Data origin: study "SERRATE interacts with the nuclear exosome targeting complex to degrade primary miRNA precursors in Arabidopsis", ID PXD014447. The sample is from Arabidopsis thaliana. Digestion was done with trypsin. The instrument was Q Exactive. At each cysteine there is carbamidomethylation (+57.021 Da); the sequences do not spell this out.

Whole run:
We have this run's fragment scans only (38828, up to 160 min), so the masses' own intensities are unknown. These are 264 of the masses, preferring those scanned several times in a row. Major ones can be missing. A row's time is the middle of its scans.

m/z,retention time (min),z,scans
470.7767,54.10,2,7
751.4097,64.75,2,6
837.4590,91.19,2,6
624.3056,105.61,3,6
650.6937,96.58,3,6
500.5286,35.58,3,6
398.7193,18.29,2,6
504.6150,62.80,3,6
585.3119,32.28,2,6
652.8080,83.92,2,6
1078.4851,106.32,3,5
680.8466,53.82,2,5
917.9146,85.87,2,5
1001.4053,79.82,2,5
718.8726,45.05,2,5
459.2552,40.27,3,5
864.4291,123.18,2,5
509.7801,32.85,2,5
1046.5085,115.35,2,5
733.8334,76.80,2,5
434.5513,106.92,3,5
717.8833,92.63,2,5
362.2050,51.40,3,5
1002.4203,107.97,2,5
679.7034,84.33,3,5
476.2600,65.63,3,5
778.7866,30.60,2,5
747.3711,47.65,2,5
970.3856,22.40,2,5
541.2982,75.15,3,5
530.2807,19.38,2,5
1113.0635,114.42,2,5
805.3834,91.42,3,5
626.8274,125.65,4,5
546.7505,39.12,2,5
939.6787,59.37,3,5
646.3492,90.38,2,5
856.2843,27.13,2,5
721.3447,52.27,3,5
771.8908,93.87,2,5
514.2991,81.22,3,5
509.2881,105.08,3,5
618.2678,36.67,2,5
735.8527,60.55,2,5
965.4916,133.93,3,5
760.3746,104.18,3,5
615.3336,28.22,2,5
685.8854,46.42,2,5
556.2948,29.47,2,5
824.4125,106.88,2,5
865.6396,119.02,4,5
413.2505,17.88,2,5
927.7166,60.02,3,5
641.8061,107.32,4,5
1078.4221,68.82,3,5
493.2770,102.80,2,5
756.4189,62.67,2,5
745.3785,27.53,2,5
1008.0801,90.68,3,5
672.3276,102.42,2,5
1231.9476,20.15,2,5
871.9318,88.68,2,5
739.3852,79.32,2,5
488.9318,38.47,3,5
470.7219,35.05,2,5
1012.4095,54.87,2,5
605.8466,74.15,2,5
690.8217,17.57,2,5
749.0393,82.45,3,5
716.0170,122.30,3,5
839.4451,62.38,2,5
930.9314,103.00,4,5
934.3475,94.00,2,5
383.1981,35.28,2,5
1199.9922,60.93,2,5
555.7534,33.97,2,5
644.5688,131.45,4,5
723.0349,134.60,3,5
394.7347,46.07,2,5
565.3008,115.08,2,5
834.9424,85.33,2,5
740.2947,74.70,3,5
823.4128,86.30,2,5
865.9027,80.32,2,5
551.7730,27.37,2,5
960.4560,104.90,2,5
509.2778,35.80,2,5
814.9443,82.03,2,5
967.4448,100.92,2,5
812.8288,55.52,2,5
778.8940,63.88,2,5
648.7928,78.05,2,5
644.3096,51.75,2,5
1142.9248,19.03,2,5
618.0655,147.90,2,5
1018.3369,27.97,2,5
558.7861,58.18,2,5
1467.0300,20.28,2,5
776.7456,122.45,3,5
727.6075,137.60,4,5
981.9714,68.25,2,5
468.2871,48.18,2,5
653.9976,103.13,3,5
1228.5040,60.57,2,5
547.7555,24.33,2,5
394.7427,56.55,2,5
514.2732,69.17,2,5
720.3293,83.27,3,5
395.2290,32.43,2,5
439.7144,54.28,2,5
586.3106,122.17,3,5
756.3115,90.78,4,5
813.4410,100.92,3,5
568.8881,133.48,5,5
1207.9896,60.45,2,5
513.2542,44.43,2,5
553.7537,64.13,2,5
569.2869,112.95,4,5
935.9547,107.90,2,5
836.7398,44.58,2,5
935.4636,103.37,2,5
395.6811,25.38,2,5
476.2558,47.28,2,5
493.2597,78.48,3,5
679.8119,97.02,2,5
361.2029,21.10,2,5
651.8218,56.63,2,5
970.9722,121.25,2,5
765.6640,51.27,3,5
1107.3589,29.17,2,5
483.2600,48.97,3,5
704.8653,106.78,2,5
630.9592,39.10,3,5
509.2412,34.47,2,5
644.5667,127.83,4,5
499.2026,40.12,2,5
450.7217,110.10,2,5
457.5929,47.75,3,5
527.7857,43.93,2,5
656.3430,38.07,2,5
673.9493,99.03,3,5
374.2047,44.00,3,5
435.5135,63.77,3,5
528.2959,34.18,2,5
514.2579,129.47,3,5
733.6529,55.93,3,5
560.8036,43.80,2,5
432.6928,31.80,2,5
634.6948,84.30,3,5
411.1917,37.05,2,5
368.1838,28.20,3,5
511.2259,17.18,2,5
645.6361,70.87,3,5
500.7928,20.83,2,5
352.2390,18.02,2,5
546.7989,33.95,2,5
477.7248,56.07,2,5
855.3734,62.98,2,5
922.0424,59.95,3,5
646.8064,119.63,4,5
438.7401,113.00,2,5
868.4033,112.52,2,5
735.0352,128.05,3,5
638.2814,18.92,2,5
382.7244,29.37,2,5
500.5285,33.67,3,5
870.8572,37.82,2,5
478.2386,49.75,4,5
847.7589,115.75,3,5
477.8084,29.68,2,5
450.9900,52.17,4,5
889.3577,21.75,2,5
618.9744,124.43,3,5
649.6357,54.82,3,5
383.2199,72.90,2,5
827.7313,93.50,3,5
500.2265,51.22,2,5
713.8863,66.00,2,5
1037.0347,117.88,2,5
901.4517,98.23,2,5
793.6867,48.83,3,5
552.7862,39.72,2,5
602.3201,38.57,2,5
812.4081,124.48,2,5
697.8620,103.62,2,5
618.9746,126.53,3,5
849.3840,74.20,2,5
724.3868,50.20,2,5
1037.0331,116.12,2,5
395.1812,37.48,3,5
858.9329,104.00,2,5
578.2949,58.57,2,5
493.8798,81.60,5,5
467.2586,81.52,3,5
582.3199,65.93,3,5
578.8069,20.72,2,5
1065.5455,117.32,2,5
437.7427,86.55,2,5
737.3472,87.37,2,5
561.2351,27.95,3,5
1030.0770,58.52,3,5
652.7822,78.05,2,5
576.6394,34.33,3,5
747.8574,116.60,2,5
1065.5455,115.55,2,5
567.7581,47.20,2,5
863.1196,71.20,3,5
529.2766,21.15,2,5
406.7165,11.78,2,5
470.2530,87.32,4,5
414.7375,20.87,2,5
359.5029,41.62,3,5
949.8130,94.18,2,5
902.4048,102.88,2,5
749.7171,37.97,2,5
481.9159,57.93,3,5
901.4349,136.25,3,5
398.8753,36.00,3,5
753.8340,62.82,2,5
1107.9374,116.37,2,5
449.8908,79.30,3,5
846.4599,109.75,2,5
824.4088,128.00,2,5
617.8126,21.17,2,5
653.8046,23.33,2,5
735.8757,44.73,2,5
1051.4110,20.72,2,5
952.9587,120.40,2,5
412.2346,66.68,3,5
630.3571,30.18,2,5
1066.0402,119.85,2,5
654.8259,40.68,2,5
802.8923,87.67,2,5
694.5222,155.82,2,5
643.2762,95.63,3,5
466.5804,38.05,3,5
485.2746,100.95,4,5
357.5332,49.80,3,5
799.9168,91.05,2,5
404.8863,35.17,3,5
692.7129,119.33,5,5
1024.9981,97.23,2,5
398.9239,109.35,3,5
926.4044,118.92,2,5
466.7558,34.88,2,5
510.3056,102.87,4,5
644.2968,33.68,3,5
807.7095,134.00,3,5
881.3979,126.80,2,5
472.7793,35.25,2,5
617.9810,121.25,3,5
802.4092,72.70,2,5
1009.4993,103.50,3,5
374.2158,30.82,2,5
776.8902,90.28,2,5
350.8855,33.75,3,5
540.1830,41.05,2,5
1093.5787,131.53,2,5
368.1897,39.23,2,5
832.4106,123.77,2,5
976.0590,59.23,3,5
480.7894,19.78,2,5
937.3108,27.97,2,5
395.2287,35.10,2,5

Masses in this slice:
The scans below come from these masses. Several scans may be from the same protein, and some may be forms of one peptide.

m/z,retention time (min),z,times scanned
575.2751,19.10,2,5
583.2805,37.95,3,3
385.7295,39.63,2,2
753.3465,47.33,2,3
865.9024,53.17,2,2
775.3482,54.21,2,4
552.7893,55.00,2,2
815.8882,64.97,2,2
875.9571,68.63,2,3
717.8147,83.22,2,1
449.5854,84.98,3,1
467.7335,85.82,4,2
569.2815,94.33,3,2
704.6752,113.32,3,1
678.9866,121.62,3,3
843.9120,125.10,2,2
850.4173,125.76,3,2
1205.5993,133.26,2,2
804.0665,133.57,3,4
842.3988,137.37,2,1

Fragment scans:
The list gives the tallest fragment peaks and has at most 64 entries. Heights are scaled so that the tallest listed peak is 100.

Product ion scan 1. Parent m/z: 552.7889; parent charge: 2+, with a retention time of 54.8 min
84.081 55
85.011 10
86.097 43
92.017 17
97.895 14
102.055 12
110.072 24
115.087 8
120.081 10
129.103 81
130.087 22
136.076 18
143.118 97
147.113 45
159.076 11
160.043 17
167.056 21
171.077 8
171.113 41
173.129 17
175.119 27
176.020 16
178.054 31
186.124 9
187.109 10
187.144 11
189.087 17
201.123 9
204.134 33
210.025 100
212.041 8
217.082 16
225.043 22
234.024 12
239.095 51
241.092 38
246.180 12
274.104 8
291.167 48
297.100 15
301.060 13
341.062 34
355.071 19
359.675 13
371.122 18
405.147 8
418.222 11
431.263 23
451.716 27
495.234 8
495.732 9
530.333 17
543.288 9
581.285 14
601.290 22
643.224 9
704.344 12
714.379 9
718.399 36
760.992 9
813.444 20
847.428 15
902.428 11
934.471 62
Peptide call: AVSEGMVGQVK
Confidence: 0.99
Not ruled out: none close
Protein: RuvB-like helicase (AT9943_LOCUS23344, A0A7G2FL66)
Fragment annotation: 84.08 [immonium K-NH3], 102.06 [immonium E], 129.10 [y1-H2O], 130.09 [y1-NH3], 143.12 [a2], 147.11 [y1], 171.11 [b2], 246.18 [y2], 274.10 [int. SEG], 405.15 [int. SEGM], 431.26 [y4], 530.33 [y5], 718.40 [y7], 847.43 [y8], 934.47 [y9]

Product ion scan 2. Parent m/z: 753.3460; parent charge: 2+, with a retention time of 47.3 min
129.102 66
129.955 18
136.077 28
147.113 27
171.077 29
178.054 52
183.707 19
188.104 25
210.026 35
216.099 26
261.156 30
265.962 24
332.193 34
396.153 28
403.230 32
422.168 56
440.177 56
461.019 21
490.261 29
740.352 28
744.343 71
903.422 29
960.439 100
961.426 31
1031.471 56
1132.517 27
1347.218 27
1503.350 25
Peptide call: QSGTTAGYSYSAANK
Confidence: 0.99
Not ruled out: none close
Protein: Cytochrome c-1 (CYTC-1, O23138)
Fragment annotation: 129.10 [y1-H2O], 136.08 [immonium Y], 147.11 [y1], 188.10 [a2], 216.10 [b2], 261.16 [y2], 332.19 [y3], 403.23 [y4], 490.26 [y5], 740.35 [y7], 744.34 [prec-H2O^2+], 903.42 [y8], 960.44 [y9], 1031.47 [y10], 1132.52 [y11]

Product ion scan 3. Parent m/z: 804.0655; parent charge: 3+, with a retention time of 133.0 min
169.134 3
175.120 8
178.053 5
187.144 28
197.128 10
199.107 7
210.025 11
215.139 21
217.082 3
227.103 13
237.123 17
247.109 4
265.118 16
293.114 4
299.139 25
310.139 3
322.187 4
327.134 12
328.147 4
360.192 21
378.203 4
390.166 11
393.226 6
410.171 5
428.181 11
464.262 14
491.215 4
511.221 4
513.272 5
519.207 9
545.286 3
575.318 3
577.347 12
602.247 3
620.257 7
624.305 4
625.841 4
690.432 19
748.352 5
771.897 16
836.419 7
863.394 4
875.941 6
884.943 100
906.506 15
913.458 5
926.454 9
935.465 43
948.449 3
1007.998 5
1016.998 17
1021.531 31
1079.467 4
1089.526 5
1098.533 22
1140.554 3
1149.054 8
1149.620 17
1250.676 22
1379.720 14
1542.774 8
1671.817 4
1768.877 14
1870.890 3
Peptide call: LTYYTPEYETKDTDILAAFR
Confidence: 0.99
Not ruled out: none close
Protein: Ribulose bisphosphate carboxylase large chain (rbcL, O03042)
Fragment annotation: 175.12 [y1], 187.14 [a2], 197.13 [b2-H2O], 199.11 [int. TP], 215.14 [b2], 217.08 [int. DT], 227.10 [int. PE], 237.12 [int. TY-CO], 247.11 [int. TY-H2O], 265.12 [int. TY], 293.11 [int. EY], 299.14 [int. YY-CO], 322.19 [y2], 327.13 [int. YY], 360.19 [b3-H2O], 378.20 [b3], 390.17 [int. PEY], 393.23 [y3], 410.17 [int. TYY-H2O], 428.18 [int. TYY], 464.26 [y4], 491.22 [int. YTPE], 519.21 [int. PEYE], 575.32 [y10^2+], 577.35 [y5], 620.26 [int. PEYET], 624.31 [b5-H2O], 625.84 [y11^2+], 690.43 [y6], 748.35 [int. PEYETK], 771.90 [y13^2+], 836.42 [y14^2+], 875.94 [y15-H2O^2+], 884.94 [y15^2+], 906.51 [y8], 926.45 [y16-H2O^2+], 935.47 [y16^2+], 1008.00 [y17-H2O^2+], 1017.00 [y17^2+], 1021.53 [y9], 1089.53 [y18-H2O^2+], 1098.53 [y18^2+], 1149.05 [y19^2+], 1149.62 [y10], 1250.68 [y11], 1379.72 [y12], 1542.77 [y13], 1671.82 [y14], 1768.88 [y15]

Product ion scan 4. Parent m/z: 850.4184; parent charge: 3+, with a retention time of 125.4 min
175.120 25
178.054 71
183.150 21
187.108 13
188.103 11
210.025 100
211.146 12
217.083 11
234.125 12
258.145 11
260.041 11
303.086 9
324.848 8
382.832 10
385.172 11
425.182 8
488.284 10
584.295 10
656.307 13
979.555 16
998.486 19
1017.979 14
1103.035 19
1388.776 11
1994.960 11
Peptide call: no confident match

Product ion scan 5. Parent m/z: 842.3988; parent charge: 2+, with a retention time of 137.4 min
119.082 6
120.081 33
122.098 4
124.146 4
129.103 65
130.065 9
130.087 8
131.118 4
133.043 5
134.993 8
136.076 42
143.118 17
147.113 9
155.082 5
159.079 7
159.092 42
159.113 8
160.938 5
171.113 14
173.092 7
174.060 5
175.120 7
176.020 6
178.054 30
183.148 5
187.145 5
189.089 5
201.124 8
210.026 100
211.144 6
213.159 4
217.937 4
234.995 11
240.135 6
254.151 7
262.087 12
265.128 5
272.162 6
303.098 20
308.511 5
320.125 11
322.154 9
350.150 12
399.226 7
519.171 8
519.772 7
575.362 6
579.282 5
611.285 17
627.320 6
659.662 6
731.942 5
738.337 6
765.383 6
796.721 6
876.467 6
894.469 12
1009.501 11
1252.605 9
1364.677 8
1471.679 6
Peptide call: VATCGWDGLIKYWD
Confidence: 0.99
Not ruled out: none close
Protein: Pre-mRNA-processing factor 17 (At1g10580, A4FVN8)
Fragment annotation: 133.04 [immonium C(cam)], 136.08 [immonium Y], 143.12 [a2], 159.09 [immonium W], 171.11 [b2], 254.15 [b3-H2O], 272.16 [b3], 320.13 [y2], 399.23 [int. DGLI], 519.17 [int. CGWD], 611.29 [y4], 876.47 [y7-H2O], 894.47 [y7], 1009.50 [y8], 1252.61 [y10], 1364.68 [b12]

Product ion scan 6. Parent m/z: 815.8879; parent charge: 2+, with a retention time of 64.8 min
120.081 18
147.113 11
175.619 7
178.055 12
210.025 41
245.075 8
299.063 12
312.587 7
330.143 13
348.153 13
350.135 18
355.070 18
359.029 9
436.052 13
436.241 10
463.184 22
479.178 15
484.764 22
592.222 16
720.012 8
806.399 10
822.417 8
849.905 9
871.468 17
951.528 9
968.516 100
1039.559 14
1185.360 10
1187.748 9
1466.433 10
Peptide call: (ac)-ASFDEAPPGNAKAGEK
Confidence: 0.90
Not ruled out: none close
Protein: Cytochrome c-1 (CYTC-1, O23138)
Fragment annotation: 120.08 [immonium F], 147.11 [y1], 330.14 [b3-H2O], 348.15 [b3], 350.14 [int. SFD], 436.24 [y9^2+], 463.18 [b4], 479.18 [int. SFDE], 484.76 [y10^2+], 592.22 [b5], 871.47 [y9], 968.52 [y10], 1039.56 [y11]

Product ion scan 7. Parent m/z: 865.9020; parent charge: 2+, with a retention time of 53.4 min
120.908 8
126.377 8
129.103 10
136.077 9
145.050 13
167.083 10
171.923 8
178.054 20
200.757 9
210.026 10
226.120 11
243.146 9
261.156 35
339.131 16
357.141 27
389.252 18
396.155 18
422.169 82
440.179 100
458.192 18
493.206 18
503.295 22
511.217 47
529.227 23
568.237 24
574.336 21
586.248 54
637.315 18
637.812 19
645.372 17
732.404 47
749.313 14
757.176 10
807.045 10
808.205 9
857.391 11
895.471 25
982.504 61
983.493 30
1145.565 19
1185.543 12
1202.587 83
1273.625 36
Peptide call: (pyro)-QSGTTAGYSYSAANKNK
Confidence: 0.99
Not ruled out: none close
Protein: Cytochrome c-1 (CYTC-1, O23138)
Fragment annotation: 129.10 [y1-H2O], 136.08 [immonium Y], 243.15 [y2-H2O], 261.16 [y2], 339.13 [b4-H2O], 357.14 [b4], 389.25 [y3], 440.18 [b5-H2O], 458.19 [b5], 503.30 [y4], 511.22 [b6-H2O], 529.23 [b6], 568.24 [b7-H2O], 574.34 [y5], 586.25 [b7], 637.32 [y12^2+], 637.81 [y12^2+ isotope], 645.37 [y6], 732.40 [y7], 749.31 [b8], 857.39 [prec-NH3^2+], 895.47 [y8], 982.50 [y9], 1145.57 [y10], 1202.59 [y11], 1273.63 [y12]

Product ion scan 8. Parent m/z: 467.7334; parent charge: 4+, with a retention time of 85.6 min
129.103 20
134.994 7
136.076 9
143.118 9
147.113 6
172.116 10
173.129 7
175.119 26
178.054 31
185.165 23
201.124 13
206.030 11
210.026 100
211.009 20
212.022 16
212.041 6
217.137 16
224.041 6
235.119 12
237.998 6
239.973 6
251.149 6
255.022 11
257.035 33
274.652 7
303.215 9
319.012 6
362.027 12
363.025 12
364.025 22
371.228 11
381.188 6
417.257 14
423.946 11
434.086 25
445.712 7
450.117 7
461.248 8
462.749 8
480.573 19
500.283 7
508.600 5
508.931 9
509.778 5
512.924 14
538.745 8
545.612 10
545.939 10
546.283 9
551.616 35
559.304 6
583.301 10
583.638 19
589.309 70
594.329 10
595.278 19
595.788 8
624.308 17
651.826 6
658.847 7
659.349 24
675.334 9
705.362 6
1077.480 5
Peptide call: MLSPHILGEEHYNTAR
Confidence: 0.99
Not ruled out: none close
Protein: ATP synthase subunit beta-1, mitochondrial (At5g08670, P83483) (or a close relative)
Fragment annotation: 136.08 [immonium Y], 175.12 [y1], 217.14 [a2], 381.19 [y6^2+], 445.71 [y7^2+], 461.25 [y4], 480.57 [y12^3+], 512.92 [y13^3+], 538.75 [y9^2+], 595.28 [y10^2+], 624.31 [y5], 651.83 [y11^2+]

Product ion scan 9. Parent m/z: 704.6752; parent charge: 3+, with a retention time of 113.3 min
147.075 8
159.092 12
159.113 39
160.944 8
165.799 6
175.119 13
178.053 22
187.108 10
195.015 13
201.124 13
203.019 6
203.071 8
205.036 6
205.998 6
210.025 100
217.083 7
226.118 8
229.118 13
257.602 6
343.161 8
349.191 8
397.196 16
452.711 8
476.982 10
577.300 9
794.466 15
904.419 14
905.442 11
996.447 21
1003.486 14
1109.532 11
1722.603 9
Peptide call: SSDFKNPQVLNSSMLDAMK
Confidence: 0.90
Not ruled out: none close
Protein: YTH domain-containing protein ECT1 (ECT1, Q3MK94)
Fragment annotation: 147.08 [a2], 349.19 [y3], 452.71 [b8^2+], 577.30 [y5], 904.42 [b8], 996.45 [y9], 1003.49 [b9], 1109.53 [y10]

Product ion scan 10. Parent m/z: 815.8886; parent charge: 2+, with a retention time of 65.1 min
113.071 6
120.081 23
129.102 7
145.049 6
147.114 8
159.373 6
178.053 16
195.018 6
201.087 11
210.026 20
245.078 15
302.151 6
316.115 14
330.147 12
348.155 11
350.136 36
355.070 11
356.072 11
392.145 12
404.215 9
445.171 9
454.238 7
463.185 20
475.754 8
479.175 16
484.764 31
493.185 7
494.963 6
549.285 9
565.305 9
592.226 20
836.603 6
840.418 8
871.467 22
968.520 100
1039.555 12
Same precursor as scan 6 and at about the same time. The peaks in common include that scan's b3, b4, b5, y1, y9, y10, y10^2+ and y11.
Peptide call: (ac)-ASFDEAPPGNAKAGEK
Confidence: 0.99
Not ruled out: none close
Protein: Cytochrome c-1 (CYTC-1, O23138)
Fragment annotation: 120.08 [immonium F], 129.10 [y1-H2O], 147.11 [y1], 201.09 [b2], 245.08 [int. DE], 316.12 [int. DEA], 330.15 [b3-H2O], 348.16 [b3], 350.14 [int. SFD], 392.15 [int. FDE], 404.22 [y4], 445.17 [b4-H2O], 463.19 [b4], 475.75 [y10-H2O^2+], 479.18 [int. SFDE], 484.76 [y10^2+], 592.23 [b5], 871.47 [y9], 968.52 [y10], 1039.56 [y11]

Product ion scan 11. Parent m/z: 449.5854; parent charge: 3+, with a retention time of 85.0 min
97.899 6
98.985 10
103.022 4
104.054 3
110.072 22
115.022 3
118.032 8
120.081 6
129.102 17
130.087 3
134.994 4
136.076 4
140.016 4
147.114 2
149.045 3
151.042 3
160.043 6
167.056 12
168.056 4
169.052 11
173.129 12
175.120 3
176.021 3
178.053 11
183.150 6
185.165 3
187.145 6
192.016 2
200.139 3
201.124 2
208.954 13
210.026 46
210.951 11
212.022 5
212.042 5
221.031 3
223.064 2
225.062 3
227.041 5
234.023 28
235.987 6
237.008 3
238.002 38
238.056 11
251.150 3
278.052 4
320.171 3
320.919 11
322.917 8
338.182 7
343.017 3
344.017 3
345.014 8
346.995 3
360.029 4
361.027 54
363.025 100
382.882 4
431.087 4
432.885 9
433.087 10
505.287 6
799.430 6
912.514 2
Peptide call: SIHPLDLSHLSK
Confidence: 0.90
Not ruled out: none close
Protein: Mediator of RNA polymerase II transcription subunit 6 (MED6, F4IXJ7)
Fragment annotation: 110.07 [immonium H], 129.10 [y1-H2O], 130.09 [y1-NH3], 147.11 [y1], 173.13 [a2], 201.12 [b2], 320.17 [b3-H2O], 338.18 [b3], 382.88 [y10^3+], 505.29 [y9^2+], 799.43 [y7], 912.51 [y8]

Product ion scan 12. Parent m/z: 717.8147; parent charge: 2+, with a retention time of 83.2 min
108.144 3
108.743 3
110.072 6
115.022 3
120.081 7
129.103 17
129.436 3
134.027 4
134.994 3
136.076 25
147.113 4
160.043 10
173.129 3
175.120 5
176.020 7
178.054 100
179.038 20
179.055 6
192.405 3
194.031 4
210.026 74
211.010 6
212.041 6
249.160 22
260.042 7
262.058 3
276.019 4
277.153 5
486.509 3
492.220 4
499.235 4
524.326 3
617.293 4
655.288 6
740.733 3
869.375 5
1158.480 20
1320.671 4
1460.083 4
Peptide call: YISSDVDYGEMR
Confidence: 0.90
Not ruled out: none close
Protein: Serine/threonine-protein kinase PRP4 homolog (C24_LOCUS13896, A0A5S9XH86)
Fragment annotation: 136.08 [immonium Y], 175.12 [y1], 249.16 [a2], 277.15 [b2], 492.22 [y4], 655.29 [y5], 869.38 [y7], 1158.48 [y10]

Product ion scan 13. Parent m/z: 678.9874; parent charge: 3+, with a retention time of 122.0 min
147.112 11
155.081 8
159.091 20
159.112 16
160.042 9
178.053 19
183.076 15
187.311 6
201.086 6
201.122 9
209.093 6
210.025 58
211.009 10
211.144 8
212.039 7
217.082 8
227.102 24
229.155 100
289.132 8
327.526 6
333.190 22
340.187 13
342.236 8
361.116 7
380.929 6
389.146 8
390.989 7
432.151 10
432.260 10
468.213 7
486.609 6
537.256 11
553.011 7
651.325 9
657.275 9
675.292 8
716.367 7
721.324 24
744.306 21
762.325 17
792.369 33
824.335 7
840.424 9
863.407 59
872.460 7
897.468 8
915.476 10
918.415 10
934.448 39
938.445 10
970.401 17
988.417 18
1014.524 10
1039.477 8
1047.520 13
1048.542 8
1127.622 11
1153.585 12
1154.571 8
Peptide call: EACKWSPELAAACEVWK
Confidence: 0.99
Not ruled out: none close
Protein: Ribulose bisphosphate carboxylase large chain (rbcL, O03042)
Fragment annotation: 147.11 [y1], 159.09 [immonium W], 183.08 [b2-H2O], 201.09 [b2], 209.09 [int. PE-H2O], 227.10 [int. PE], 289.13 [int. CK], 333.19 [y2], 340.19 [int. PEL], 361.12 [b3], 389.15 [int. CEV], 432.15 [int. AACE], 432.26 [y3], 657.28 [b5-H2O], 675.29 [b5], 721.32 [y5], 744.31 [b6-H2O], 762.33 [b6], 792.37 [y6], 863.41 [y7], 934.45 [y8], 970.40 [b8-H2O], 988.42 [b8], 1047.52 [y9]

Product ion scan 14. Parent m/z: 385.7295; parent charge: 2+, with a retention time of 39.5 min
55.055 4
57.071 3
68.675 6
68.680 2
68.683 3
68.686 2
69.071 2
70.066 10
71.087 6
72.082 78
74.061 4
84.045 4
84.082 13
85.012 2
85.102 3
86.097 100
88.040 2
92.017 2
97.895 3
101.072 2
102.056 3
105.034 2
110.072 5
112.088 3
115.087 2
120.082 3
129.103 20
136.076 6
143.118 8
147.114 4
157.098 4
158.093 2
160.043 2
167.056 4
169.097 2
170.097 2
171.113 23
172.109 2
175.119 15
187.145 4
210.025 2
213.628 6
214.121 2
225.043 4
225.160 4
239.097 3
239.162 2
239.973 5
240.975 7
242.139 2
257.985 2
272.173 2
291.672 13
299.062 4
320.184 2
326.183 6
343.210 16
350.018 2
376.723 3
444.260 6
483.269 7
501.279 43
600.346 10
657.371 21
Peptide call: LGVGTPAR
Confidence: 0.99
Not ruled out: none close
Protein: Aspartyl protease family protein 2 (APF2, Q9LNJ3)
Fragment annotation: 70.07 [immonium P], 72.08 [immonium V], 74.06 [immonium T], 86.10 [immonium L/I], 112.09 [immonium R-NH3], 129.10 [int. GV-CO], 143.12 [a2], 157.10 [int. GV], 158.09 [y1-NH3], 169.10 [int. PA], 171.11 [b2], 175.12 [y1], 213.63 [y4-H2O^2+], 214.12 [y4-NH3^2+], 242.14 [y5-H2O^2+], 291.67 [y6-H2O^2+], 320.18 [y7-H2O^2+], 326.18 [y3-NH3], 343.21 [y3], 376.72 [prec-H2O^2+], 444.26 [y4], 483.27 [y5-H2O], 501.28 [y5], 600.35 [y6], 657.37 [y7]

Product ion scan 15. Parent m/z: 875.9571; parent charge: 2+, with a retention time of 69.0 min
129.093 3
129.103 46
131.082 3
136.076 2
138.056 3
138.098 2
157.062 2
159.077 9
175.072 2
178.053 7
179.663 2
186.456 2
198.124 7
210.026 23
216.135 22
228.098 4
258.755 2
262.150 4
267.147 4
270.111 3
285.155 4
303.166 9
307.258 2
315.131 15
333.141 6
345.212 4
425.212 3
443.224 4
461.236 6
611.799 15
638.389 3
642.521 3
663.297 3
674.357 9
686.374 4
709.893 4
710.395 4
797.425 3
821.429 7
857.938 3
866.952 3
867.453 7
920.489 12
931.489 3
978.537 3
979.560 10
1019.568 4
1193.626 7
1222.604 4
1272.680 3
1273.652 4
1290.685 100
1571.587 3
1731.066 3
Peptide call: SASSKPSSVVFGNAAVSR
Confidence: 0.99
Not ruled out: none close
Protein: Aspartyl protease family protein 2 (APF2, Q9LNJ3)
Fragment annotation: 131.08 [a2], 157.06 [int. SS-H2O], 159.08 [b2], 175.07 [int. SS], 198.12 [int. SK-H2O], 216.14 [int. SK], 228.10 [b3-H2O], 262.15 [y2], 285.16 [int. SSK-H2O], 303.17 [int. SSK], 315.13 [b4-H2O], 333.14 [b4], 443.22 [b5-H2O], 461.24 [b5], 674.36 [y7], 709.89 [y14^2+], 710.40 [y14^2+ isotope], 821.43 [y8], 866.95 [prec-H2O^2+], 867.45 [prec-NH3^2+], 920.49 [y9], 1019.57 [y10], 1193.63 [y12], 1272.68 [y13-H2O], 1273.65 [y13-NH3], 1290.69 [y13]

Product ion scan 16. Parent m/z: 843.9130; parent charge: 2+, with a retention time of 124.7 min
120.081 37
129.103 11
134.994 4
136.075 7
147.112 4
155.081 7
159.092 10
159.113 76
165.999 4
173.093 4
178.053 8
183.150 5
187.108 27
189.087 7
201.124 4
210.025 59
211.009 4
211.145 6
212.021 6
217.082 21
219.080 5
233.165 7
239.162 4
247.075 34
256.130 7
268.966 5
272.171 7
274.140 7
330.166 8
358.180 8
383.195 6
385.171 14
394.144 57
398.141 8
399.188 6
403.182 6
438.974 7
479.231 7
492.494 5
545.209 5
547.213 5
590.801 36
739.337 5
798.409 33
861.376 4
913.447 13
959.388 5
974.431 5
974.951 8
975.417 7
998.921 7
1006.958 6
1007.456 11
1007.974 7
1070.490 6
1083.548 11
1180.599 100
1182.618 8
Peptide call: MDFIPGIDGPSEGVPR
Confidence: 0.90
Not ruled out: none close
Protein: UDP-D-apiose/UDP-D-xylose synthase 1 (AXS1, Q9ZUY6) (or a close relative)
Fragment annotation: 120.08 [immonium F], 155.08 [int. PG], 183.15 [int. IP-CO], 189.09 [int. SE-CO], 211.15 [int. IP], 217.08 [int. SE], 219.08 [a2], 247.08 [b2], 272.17 [y2], 383.20 [int. PGID], 394.14 [b3], 590.80 [y12^2+], 798.41 [y8], 913.45 [y9], 1083.55 [y11], 1180.60 [y12]

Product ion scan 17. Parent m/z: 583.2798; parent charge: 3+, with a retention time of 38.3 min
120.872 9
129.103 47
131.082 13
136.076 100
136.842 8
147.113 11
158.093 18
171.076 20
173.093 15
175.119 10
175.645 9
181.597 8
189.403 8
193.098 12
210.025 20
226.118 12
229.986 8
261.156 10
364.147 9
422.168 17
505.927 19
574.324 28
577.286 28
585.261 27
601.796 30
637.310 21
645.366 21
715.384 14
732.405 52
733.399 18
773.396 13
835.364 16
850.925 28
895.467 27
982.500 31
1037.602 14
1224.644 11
Relative to scan 7, the neutral mass is about 17.03 Da heavier. The peaks in common include that scan's y2, y5, y6, y7, y8, y9 and y12^2+.
Peptide call: QSGTTAGYSYSAANKNK
Confidence: 0.99
Not ruled out: none close
Protein: Cytochrome c-1 (CYTC-1, O23138)
Fragment annotation: 129.10 [y1-H2O], 131.08 [y2^2+], 136.08 [immonium Y], 147.11 [y1], 173.09 [int. TA], 261.16 [y2], 574.32 [y5], 577.29 [prec-H2O^3+], 585.26 [b7-H2O], 601.80 [y11^2+], 637.31 [y12^2+], 645.37 [y6], 715.38 [y7-NH3], 732.41 [y7], 835.36 [b9-H2O], 895.47 [y8], 982.50 [y9]

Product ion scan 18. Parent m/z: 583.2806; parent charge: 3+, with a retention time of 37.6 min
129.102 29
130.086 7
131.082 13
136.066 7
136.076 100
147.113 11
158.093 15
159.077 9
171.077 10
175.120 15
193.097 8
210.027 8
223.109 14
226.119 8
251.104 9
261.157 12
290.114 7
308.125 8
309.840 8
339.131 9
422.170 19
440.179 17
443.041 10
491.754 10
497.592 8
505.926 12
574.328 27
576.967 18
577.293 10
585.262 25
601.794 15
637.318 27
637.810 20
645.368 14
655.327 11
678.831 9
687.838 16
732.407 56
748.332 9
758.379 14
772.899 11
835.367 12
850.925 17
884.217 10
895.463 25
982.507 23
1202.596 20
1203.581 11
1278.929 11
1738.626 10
Same precursor as scan 17. The peaks in common include that scan's y2^2+, y5, y6, y7, y8, y9, y11^2+ and y12^2+.
Peptide call: QSGTTAGYSYSAANKNK
Confidence: 0.99
Not ruled out: none close
Protein: Cytochrome c-1 (CYTC-1, O23138)
Fragment annotation: 129.10 [y1-H2O], 130.09 [y1-NH3], 131.08 [y2^2+], 136.08 [immonium Y], 147.11 [y1], 159.08 [int. GT], 223.11 [int. YS-CO], 251.10 [int. YS], 261.16 [y2], 290.11 [int. GYS-H2O], 308.13 [int. GYS], 491.75 [y9^2+], 574.33 [y5], 585.26 [b7-H2O], 601.79 [y11^2+], 637.32 [y12^2+], 645.37 [y6], 678.83 [y13-H2O^2+], 687.84 [y13^2+], 732.41 [y7], 748.33 [b8-H2O], 835.37 [b9-H2O], 895.46 [y8], 982.51 [y9], 1202.60 [y11]

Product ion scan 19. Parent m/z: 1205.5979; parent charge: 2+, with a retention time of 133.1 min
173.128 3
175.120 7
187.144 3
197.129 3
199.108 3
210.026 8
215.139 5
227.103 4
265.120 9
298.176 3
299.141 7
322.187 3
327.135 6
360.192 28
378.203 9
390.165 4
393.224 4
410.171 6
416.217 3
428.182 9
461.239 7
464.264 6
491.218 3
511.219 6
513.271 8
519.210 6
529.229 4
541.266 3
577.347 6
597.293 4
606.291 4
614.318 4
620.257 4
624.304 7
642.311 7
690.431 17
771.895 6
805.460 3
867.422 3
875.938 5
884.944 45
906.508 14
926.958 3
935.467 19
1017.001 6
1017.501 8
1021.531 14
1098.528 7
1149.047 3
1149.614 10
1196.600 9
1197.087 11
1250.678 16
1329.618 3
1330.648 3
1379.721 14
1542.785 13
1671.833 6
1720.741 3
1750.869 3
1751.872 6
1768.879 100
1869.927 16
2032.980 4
Same neutral mass as scan 3, at another charge and at about the same time. Recurring here: scan 3's y13^2+, y14, y15, y15^2+, y16^2+, y17^2+, y18^2+ and y19^2+.
Peptide call: LTYYTPEYETKDTDILAAFR
Confidence: 0.99
Not ruled out: none close
Protein: Ribulose bisphosphate carboxylase large chain (rbcL, O03042)
Fragment annotation: 175.12 [y1], 187.14 [a2], 197.13 [b2-H2O], 199.11 [int. TP], 215.14 [b2], 227.10 [int. PE], 265.12 [int. TY], 299.14 [int. YY-CO], 322.19 [y2], 327.14 [int. YY], 360.19 [b3-H2O], 378.20 [b3], 390.17 [int. PEY], 393.22 [y3], 410.17 [int. TYY-H2O], 428.18 [int. TYY], 464.26 [y4], 491.22 [int. YTPE], 513.27 [a4], 519.21 [int. PEYE], 529.23 [int. TYYT], 541.27 [b4], 577.35 [y5], 614.32 [a5], 620.26 [int. PEYET], 624.30 [b5-H2O], 642.31 [b5], 690.43 [y6], 771.90 [y13^2+], 805.46 [y7], 875.94 [y15-H2O^2+], 884.94 [y15^2+], 906.51 [y8], 926.96 [y16-NH3^2+], 935.47 [y16^2+], 1017.00 [y17^2+], 1017.50 [y17^2+ isotope], 1021.53 [y9], 1098.53 [y18^2+], 1149.05 [y19^2+], 1149.61 [y10], 1196.60 [prec-H2O^2+], 1197.09 [prec-NH3^2+], 1250.68 [y11], 1379.72 [y12], 1542.79 [y13], 1671.83 [y14], 1720.74 [b14], 1750.87 [y15-H2O], 1751.87 [y15-NH3], 1768.88 [y15], 1869.93 [y16], 2032.98 [y17]

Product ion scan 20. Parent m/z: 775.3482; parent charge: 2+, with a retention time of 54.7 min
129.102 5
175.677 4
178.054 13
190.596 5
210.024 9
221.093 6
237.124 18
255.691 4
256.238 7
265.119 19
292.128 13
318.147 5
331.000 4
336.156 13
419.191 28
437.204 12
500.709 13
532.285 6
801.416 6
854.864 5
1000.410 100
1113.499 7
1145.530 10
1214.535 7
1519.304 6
Peptide call: TYATIPCSSPHCR
Confidence: 0.90
Not ruled out: none close
Protein: Aspartyl protease family protein 2 (APF2, Q9LNJ3)
Fragment annotation: 237.12 [a2], 265.12 [b2], 318.15 [b3-H2O], 336.16 [b3], 419.19 [b4-H2O], 437.20 [b4], 500.71 [y8^2+], 1000.41 [y8], 1113.50 [y9], 1214.54 [y10]

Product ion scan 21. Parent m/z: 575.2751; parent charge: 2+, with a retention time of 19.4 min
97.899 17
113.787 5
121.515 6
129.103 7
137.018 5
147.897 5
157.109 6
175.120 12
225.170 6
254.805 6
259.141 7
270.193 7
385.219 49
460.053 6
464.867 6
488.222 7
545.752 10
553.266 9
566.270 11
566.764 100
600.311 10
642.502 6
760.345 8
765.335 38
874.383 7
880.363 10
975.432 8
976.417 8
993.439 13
Peptide call: RLDSAGCNTR
Confidence: 0.99
Not ruled out: none close
Protein: Aspartyl protease family protein 2 (APF2, Q9LNJ3)
Fragment annotation: 157.11 [y1-H2O], 175.12 [y1], 259.14 [y2-NH3], 270.19 [b2], 385.22 [b3], 488.22 [b9^2+], 566.27 [prec-H2O^2+], 566.76 [prec-NH3^2+], 600.31 [b6], 760.35 [b7], 765.34 [y7], 874.38 [b8], 880.36 [y8], 975.43 [b9], 976.42 [y9-NH3], 993.44 [y9]

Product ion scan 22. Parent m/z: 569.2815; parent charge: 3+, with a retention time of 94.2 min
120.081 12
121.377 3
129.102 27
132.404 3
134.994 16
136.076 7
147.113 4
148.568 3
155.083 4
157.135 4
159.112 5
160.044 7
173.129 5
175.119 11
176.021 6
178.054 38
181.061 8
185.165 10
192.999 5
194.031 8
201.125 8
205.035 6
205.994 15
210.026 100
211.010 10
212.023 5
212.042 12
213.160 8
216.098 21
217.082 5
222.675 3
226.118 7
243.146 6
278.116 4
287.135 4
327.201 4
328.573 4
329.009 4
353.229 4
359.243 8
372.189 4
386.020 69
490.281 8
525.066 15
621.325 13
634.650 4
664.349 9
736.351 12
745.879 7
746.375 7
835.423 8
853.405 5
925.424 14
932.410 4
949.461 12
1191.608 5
Peptide call: SQADINKNVDMMLAR
Confidence: 0.99
Not ruled out: none close
Protein: Phragmoplastin DRP1E (DRP1E, Q9FNX5)
Fragment annotation: 175.12 [y1], 216.10 [b2], 287.14 [b3], 359.24 [y3], 490.28 [y4], 621.33 [y5], 736.35 [y6], 745.88 [y13^2+], 746.38 [y13^2+ isotope], 835.42 [y7], 853.41 [b8-H2O], 949.46 [y8], 1191.61 [y10]

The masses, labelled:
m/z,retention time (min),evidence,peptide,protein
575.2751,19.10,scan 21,RLDSAGCNTR,APF2
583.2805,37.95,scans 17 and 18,QSGTTAGYSYSAANKNK,CYTC-1
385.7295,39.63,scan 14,LGVGTPAR,APF2
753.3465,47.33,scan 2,QSGTTAGYSYSAANK,CYTC-1
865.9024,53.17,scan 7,(pyro)-QSGTTAGYSYSAANKNK,CYTC-1
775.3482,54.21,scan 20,TYATIPCSSPHCR,APF2
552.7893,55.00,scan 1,AVSEGMVGQVK,RuvB-like helicase (A0A7G2FL66)
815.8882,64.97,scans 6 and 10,(ac)-ASFDEAPPGNAKAGEK,CYTC-1
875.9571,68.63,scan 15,SASSKPSSVVFGNAAVSR,APF2
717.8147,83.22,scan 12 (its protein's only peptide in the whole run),YISSDVDYGEMR,Serine/threonine-protein kinase PRP4 homolog (A0A5S9XH86) (rests on one peptide)
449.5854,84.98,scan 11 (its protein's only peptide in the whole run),SIHPLDLSHLSK,MED6 (rests on one peptide)
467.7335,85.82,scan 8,MLSPHILGEEHYNTAR,At5g08670 (or a close relative)
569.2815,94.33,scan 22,SQADINKNVDMMLAR,DRP1E
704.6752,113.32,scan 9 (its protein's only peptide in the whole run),SSDFKNPQVLNSSMLDAMK,ECT1 (rests on one peptide)
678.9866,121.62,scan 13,EACKWSPELAAACEVWK,rbcL
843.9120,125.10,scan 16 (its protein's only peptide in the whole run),MDFIPGIDGPSEGVPR,AXS1 (or a close relative) (rests on one peptide)
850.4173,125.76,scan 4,not assigned,-
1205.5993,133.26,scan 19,LTYYTPEYETKDTDILAAFR,rbcL
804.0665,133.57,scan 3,LTYYTPEYETKDTDILAAFR,rbcL
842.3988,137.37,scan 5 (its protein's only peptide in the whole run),VATCGWDGLIKYWD,Pre-mRNA-processing factor 17 (A4FVN8) (rests on one peptide)

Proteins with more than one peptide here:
- Scans 2, 6, 7, 10, 17 and 18: 3 peptides of Cytochrome c-1 (CYTC-1, O23138). These scans cover residues 2-17 and 48-64 of its 114 residues.
- Scans 3, 13 and 19: 2 peptides of Ribulose bisphosphate carboxylase large chain (rbcL, O03042). These scans cover residues 22-41 and 447-463 of its 479 residues.
- Scans 14, 15, 20 and 21: 4 peptides of Aspartyl protease family protein 2 (APF2, Q9LNJ3). These scans cover residues 146-153, 191-213 and 296-313 of its 485 residues.